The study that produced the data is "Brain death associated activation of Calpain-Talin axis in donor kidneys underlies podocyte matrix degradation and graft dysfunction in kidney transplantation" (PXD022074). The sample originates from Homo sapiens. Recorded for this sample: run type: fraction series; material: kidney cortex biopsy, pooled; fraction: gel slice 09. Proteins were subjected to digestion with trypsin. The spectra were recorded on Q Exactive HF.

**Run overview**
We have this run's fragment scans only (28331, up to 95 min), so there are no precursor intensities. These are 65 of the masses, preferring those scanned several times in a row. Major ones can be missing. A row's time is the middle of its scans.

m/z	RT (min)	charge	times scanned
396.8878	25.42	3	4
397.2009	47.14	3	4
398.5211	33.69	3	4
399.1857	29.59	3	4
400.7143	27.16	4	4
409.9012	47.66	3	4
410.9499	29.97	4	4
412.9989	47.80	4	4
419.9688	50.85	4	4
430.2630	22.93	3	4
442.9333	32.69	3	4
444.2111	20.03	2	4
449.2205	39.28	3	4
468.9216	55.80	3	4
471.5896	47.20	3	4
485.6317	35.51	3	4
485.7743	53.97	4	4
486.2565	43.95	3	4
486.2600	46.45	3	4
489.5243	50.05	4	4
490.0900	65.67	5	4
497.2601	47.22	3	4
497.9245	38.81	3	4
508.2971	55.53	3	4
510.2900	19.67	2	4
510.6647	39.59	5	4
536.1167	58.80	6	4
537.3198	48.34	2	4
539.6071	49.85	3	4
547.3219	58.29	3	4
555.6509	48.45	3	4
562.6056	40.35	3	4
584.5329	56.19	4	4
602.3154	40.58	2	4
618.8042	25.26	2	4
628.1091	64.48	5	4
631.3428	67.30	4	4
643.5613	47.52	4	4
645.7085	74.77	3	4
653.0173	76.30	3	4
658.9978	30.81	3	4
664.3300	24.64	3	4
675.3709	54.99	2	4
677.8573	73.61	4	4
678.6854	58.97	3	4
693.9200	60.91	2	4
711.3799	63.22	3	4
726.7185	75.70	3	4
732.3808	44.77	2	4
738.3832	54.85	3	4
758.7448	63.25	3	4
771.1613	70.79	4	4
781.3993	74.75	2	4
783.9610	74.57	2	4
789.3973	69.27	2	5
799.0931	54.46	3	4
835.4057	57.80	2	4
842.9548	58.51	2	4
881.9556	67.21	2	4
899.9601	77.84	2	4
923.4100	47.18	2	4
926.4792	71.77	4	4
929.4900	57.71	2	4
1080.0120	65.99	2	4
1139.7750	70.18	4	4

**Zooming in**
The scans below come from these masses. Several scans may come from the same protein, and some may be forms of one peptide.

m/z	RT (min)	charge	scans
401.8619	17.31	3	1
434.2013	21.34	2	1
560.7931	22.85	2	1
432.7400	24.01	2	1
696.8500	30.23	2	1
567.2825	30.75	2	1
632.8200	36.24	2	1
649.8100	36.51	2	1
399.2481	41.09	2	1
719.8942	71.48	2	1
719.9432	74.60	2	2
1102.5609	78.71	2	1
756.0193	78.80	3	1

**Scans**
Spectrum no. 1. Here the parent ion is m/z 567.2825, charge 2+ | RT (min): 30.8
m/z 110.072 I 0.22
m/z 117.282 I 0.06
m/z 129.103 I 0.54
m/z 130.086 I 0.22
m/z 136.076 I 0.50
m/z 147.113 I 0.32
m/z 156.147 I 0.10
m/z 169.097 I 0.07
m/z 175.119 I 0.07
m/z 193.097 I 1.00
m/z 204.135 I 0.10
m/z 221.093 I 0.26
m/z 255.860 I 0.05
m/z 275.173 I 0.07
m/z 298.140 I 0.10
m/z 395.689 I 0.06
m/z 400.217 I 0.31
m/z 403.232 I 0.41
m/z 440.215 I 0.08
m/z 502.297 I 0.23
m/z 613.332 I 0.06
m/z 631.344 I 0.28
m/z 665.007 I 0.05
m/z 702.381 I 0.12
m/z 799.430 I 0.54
Possible identities:
#1 GYNPAEVGAAGK (prob. 99%)
Assigned peaks: 147.113 = y1; 204.135 = y2; 275.173 = y3; 403.232 = y5; 502.297 = y6; 631.344 = y7; 702.381 = y8; 799.430 = y9; 400.217 = y9(2+); 221.093 = b2; 129.103 = y1-H2O; 130.086 = y1-NH3; 613.332 = y7-H2O; 193.097 = a2; 169.097 = internal PA; 298.140 = internal PAE; 136.076 = imm. Y

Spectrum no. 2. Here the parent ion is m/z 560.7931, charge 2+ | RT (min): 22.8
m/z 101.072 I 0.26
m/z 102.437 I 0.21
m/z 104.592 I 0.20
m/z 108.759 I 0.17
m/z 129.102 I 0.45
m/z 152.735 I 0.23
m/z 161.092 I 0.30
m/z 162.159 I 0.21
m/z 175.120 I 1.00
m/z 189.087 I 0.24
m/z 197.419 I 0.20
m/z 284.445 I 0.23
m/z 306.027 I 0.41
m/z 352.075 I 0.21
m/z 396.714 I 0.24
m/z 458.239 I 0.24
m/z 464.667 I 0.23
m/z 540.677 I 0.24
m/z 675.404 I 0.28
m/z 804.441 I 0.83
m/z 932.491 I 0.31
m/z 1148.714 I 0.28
Possible identities:
#1 TSQEIQMKR (prob. 70%)
#2 TSQELQMKR (prob. 25%)
These differ only by I and L, which have the same mass.
Assigned peaks for the leading candidate: 175.120 = y1; 675.404 = y5; 804.441 = y6; 932.491 = y7; 189.087 = b2; 458.239 = y7-NH3(2+); 161.092 = a2; 101.072 = imm. Q

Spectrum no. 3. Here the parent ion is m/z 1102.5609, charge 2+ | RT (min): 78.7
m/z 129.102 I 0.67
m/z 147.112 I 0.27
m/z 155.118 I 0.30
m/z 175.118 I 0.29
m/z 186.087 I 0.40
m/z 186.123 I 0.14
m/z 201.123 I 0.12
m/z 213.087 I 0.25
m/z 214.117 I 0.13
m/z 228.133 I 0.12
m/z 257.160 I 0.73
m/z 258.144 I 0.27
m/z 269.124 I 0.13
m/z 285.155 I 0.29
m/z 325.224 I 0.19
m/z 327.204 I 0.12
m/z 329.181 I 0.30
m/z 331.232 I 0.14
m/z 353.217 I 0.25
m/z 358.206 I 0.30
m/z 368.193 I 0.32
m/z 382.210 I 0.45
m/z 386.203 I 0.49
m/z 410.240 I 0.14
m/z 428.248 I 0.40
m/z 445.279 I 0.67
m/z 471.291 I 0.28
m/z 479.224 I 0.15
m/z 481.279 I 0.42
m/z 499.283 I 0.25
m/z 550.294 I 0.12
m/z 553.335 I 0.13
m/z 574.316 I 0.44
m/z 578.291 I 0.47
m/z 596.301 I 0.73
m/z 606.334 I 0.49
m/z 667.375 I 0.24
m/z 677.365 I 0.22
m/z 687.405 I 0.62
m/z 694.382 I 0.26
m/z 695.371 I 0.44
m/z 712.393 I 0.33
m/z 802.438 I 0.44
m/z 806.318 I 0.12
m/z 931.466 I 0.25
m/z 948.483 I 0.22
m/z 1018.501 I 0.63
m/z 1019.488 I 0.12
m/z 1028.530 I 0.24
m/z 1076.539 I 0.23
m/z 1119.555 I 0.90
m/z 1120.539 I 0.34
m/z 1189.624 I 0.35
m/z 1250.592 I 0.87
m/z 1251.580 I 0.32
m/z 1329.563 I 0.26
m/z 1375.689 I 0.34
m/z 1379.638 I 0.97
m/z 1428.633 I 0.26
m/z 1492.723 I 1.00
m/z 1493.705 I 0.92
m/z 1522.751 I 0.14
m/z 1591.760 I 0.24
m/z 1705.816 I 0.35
Possible identities:
#1 GAGVTLNVLEMTSEDLENALK (prob. 99%)
Assigned peaks: 147.112 = y1; 331.232 = y3; 445.279 = y4; 574.316 = y5; 687.405 = y6; 802.438 = y7; 931.466 = y8; 1018.501 = y9; 1119.555 = y10; 1250.592 = y11; 1379.638 = y12; 1492.723 = y13; 1591.760 = y14; 1705.816 = y15; 186.087 = b3; 285.155 = b4; 386.203 = b5; 499.283 = b6; 712.393 = b8; 129.102 = y1-H2O; 428.248 = y4-NH3; 368.193 = b5-H2O; 481.279 = b6-H2O; 596.301 = b7-NH3; 694.382 = b8-H2O; 695.371 = b8-NH3; 257.160 = a4; 358.206 = a5; 471.291 = a6; 186.123 = internal NV-CO; 201.123 = internal VT; 214.117 = internal NV; 228.133 = internal LN; 258.144 = internal GVT; 327.204 = internal LNV; 329.181 = internal TLN

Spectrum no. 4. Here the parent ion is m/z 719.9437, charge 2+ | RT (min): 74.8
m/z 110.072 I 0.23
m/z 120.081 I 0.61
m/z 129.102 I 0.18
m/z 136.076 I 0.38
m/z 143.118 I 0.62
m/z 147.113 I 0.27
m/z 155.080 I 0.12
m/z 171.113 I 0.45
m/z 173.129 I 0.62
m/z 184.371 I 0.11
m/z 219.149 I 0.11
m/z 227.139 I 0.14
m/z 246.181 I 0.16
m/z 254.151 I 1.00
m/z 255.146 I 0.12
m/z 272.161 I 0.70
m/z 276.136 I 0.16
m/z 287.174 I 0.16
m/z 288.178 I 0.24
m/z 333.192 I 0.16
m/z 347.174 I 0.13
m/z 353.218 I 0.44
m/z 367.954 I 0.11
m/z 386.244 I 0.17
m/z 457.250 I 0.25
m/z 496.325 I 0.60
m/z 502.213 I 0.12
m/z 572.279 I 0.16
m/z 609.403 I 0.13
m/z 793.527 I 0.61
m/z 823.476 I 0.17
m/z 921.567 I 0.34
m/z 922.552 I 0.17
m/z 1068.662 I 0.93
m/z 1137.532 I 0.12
Possible identities:
#1 GITVFQALIHLVK (prob. 99%)
Assigned peaks: 147.113 = y1; 246.181 = y2; 496.325 = y4; 609.403 = y5; 793.527 = y7; 1068.662 = y9; 171.113 = b2; 272.161 = b3; 129.102 = y1-H2O; 254.151 = b3-H2O; 353.218 = b4-H2O; 143.118 = a2; 276.136 = internal FQ; 347.174 = internal FQA; 110.072 = imm. H; 120.081 = imm. F

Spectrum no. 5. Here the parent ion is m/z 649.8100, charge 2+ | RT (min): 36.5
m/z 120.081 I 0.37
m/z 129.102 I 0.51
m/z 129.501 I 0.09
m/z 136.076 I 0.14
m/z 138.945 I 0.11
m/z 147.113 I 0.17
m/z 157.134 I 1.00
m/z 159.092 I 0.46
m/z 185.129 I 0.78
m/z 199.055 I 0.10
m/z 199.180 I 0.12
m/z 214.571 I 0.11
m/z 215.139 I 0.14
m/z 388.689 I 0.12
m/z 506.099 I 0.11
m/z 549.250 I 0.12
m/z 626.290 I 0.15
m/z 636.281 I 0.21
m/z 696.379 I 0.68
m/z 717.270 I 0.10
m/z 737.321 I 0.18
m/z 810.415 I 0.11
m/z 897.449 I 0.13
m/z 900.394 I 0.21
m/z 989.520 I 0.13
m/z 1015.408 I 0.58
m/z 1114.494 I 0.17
Possible identities:
#1 ALVDYTSDSAEK (prob. 99%)
Assigned peaks: 147.113 = y1; 549.250 = y5; 636.281 = y6; 737.321 = y7; 900.394 = y8; 1015.408 = y9; 1114.494 = y10; 185.129 = b2; 129.102 = y1-H2O; 157.134 = a2; 136.076 = imm. Y

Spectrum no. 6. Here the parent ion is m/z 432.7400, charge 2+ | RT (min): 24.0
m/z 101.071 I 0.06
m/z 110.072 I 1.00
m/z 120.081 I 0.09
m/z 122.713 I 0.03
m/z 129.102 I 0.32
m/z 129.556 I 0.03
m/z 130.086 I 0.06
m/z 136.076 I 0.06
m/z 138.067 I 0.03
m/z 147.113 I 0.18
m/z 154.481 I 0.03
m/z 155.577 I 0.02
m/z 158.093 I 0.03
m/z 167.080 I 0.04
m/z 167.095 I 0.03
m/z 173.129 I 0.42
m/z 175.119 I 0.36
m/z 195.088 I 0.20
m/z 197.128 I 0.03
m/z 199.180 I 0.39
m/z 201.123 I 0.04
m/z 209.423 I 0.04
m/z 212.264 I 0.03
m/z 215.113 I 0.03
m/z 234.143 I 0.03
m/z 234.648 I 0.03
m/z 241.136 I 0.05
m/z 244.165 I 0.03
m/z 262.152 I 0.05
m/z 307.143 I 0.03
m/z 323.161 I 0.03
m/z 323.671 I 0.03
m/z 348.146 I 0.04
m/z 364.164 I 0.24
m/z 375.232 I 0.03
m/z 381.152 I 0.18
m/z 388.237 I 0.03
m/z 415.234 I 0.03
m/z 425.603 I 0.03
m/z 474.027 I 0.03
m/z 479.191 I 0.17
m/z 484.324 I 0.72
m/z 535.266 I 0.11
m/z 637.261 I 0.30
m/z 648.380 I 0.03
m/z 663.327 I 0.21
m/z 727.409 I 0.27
Possible identities:
#1 HGADPVLR (prob. 85%)
Assigned peaks: 175.119 = y1; 484.324 = y4; 727.409 = y7; 195.088 = b2; 381.152 = b4; 158.093 = y1-NH3; 167.095 = a2; 197.128 = internal PV; 110.072 = imm. H

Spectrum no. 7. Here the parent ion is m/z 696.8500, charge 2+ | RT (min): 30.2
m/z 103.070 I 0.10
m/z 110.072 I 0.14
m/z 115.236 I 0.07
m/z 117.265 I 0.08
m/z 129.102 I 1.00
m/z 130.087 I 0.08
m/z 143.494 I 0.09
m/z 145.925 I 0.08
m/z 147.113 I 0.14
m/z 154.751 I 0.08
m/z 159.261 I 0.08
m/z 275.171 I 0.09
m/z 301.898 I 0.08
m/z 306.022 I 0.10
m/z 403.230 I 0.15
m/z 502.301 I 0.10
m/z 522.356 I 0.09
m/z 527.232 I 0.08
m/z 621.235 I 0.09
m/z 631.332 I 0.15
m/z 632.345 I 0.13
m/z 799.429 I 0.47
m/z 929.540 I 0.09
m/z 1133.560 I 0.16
Against scan 1, this peptide measures about 259.13 Da heavier. Shared peaks include scan 1's y1, y3, y5, y6 and y9.
Possible identities:
#1 MKGYNPAEVGAAGK (prob. 99%)
Assigned peaks: 147.113 = y1; 275.171 = y3; 403.230 = y5; 502.301 = y6; 799.429 = y9; 1133.560 = y12; 129.102 = y1-H2O; 130.087 = y1-NH3

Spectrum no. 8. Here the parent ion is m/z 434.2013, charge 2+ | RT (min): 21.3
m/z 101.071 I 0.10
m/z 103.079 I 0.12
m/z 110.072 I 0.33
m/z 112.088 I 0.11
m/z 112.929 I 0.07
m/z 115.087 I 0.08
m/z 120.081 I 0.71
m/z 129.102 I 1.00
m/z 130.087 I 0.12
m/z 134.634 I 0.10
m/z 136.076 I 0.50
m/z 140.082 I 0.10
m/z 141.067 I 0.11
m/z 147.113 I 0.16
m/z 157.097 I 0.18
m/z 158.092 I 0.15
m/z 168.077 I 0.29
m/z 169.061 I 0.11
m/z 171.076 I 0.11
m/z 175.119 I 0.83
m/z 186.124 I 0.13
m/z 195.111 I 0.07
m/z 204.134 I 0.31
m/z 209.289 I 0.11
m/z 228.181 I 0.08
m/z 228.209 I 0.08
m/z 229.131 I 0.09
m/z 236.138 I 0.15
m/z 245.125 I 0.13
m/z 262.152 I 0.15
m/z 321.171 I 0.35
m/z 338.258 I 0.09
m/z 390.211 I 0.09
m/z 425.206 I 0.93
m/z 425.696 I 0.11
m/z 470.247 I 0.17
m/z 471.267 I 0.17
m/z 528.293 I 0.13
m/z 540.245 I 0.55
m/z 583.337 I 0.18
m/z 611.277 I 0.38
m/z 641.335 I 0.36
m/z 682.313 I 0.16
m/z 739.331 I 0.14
Possible identities:
#1 QGAADYSR (prob. 99%)
Assigned peaks: 175.119 = y1; 262.152 = y2; 540.245 = y4; 611.277 = y5; 682.313 = y6; 739.331 = y7; 245.125 = y2-NH3; 168.077 = b2-H2O; 169.061 = b2-NH3; 101.071 = a1; 158.092 = a2; 229.131 = a3; 425.696 = prec-NH3(2+); 112.088 = imm. R-NH3; 136.076 = imm. Y

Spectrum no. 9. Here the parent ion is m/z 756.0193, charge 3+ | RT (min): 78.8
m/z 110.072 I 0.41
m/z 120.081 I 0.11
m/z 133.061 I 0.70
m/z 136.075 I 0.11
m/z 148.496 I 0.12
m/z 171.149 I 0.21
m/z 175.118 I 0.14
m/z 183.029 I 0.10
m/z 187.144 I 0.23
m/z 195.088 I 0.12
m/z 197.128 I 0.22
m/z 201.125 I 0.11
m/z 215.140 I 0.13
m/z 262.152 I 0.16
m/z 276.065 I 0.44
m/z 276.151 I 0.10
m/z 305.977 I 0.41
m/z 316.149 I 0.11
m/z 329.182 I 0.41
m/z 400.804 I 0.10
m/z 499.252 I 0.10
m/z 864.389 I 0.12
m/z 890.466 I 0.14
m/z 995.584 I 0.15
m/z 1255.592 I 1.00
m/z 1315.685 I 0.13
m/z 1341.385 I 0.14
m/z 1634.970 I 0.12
Possible identities:
#1 DC[Carbamidomethyl]LSDLLGHPFFWTWESR (prob. 90%)
Assigned peaks: 175.118 = y1; 262.152 = y2; 864.389 = y6; 276.065 = b2; 1255.592 = b11; 316.149 = internal LSD; 110.072 = imm. H; 120.081 = imm. F

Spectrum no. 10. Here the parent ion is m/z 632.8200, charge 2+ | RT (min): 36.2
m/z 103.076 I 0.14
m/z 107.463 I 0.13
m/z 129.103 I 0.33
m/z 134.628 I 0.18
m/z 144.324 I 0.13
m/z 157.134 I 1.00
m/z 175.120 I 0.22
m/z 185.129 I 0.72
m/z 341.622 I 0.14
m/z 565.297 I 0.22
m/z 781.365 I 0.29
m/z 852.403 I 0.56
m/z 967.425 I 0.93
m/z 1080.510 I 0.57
Possible identities:
#1 ALLDASETTSTR (prob. 99%)
Assigned peaks: 175.120 = y1; 565.297 = y5; 781.365 = y7; 852.403 = y8; 967.425 = y9; 1080.510 = y10; 185.129 = b2; 157.134 = a2

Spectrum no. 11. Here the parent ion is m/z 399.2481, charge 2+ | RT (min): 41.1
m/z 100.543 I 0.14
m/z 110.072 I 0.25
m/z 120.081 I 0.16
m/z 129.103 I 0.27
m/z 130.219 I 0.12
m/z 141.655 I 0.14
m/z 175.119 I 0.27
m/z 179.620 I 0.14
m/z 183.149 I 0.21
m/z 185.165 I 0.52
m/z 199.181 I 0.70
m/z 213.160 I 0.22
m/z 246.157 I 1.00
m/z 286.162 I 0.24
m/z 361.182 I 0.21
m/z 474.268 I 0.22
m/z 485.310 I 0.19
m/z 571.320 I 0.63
Possible identities:
#1 LLPLDAR (prob. 99%)
Assigned peaks: 175.119 = y1; 246.157 = y2; 361.182 = y3; 474.268 = y4; 571.320 = y5; 286.162 = y5(2+); 199.181 = a2

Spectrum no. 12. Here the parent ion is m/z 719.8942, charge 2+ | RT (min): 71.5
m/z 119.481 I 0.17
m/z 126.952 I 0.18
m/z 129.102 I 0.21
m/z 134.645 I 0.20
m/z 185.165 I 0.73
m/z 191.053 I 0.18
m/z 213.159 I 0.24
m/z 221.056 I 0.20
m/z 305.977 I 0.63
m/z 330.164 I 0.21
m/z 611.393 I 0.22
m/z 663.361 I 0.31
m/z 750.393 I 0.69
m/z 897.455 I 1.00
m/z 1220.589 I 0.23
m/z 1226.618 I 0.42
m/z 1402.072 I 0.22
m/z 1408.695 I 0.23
Possible identities:
#1 VLSEIFSPMLFR (prob. 90%)
Assigned peaks: 663.361 = y5; 750.393 = y6; 897.455 = y7; 1226.618 = y10; 213.159 = b2; 185.165 = a2; 330.164 = internal LSE

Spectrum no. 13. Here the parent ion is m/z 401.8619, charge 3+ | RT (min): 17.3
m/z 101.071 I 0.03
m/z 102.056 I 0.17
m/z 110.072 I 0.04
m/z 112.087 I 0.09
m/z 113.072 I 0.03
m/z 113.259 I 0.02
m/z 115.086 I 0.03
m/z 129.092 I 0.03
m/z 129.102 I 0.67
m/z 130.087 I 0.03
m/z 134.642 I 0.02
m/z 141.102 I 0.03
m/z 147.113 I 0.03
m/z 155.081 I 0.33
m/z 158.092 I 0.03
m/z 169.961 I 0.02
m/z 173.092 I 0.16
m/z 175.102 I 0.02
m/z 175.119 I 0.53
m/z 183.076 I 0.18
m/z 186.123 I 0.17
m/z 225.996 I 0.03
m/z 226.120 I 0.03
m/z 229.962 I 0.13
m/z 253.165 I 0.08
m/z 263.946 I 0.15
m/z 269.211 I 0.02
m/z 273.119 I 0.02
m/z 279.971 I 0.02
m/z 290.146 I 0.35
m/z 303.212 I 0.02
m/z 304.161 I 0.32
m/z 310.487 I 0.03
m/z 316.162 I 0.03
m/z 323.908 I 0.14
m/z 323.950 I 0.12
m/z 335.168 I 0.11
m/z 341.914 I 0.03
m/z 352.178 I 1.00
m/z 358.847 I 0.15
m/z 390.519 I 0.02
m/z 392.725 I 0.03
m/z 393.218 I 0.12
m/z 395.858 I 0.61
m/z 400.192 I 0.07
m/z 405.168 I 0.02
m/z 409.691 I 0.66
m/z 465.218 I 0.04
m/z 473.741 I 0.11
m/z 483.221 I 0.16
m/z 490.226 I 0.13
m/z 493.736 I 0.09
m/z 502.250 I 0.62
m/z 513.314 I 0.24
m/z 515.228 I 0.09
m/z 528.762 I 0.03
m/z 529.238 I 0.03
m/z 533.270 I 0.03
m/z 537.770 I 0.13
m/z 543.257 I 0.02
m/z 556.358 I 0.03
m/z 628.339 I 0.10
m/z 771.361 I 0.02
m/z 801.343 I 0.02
Possible identities:
#1 EAGKDGRGEER (prob. 99%)
Assigned peaks: 175.119 = y1; 304.161 = y2; 490.226 = y4; 352.178 = y6(2+); 409.691 = y7(2+); 473.741 = y8(2+); 316.162 = y8(3+); 502.250 = y9(2+); 335.168 = y9(3+); 537.770 = y10(2+); 358.847 = y10(3+); 515.228 = b10(2+); 158.092 = y1-NH3; 801.343 = y7-NH3; 493.736 = y9-NH3(2+); 528.762 = y10-H2O(2+); 183.076 = b2-H2O; 483.221 = b5-H2O; 102.056 = a1; 173.092 = a2; 395.858 = prec-H2O(3+); 186.123 = internal GK; 400.192 = internal GRGE; 112.087 = imm. R-NH3

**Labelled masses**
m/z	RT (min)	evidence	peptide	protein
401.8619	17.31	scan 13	EAGKDGRGEER	LMOD1
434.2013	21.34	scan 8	QGAADYSR	MTRR
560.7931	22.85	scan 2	TSQEIQMKR (I or L uncertain)	PIK3R1 (or a close relative)
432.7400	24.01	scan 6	HGADPVLR	RNASEL
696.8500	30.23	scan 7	MKGYNPAEVGAAGK	EIF2B5
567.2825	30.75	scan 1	GYNPAEVGAAGK	EIF2B5
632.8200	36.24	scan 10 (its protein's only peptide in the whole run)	ALLDASETTSTR	TRIM25 (rests on one peptide)
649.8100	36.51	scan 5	ALVDYTSDSAEK	MTRR
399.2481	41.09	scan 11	LLPLDAR	AFG2B
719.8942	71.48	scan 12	VLSEIFSPMLFR	PIK3R1
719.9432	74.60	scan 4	GITVFQALIHLVK	SLC36A2
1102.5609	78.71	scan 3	GAGVTLNVLEMTSEDLENALK	UGT1A9 (or a close relative)
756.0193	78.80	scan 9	DC[Carbamidomethyl]LSDLLGHPFFWTWESR	RNASEL

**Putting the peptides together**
- Scans 1 and 7: 2 peptides of Translation initiation factor eIF2B subunit epsilon (EIF2B5, Q13144). These scans cover residues 480-493 of its 721 residues.
- Scans 2 and 12: 2 peptides of Phosphatidylinositol 3-kinase regulatory subunit alpha (PIK3R1, P27986). These scans cover residues 263-274 and 473-481 of its 724 residues. 1 of the peptides could also come from a close relative.
- Scans 5 and 8: 2 peptides of Methionine synthase reductase (MTRR, Q9UBK8). These scans cover residues 387-398 and 408-415 of its 698 residues.
- Scans 6 and 9: 2 peptides of 2-5A-dependent ribonuclease (RNASEL, Q05823). These scans cover residues 81-88 and 575-592 of its 741 residues.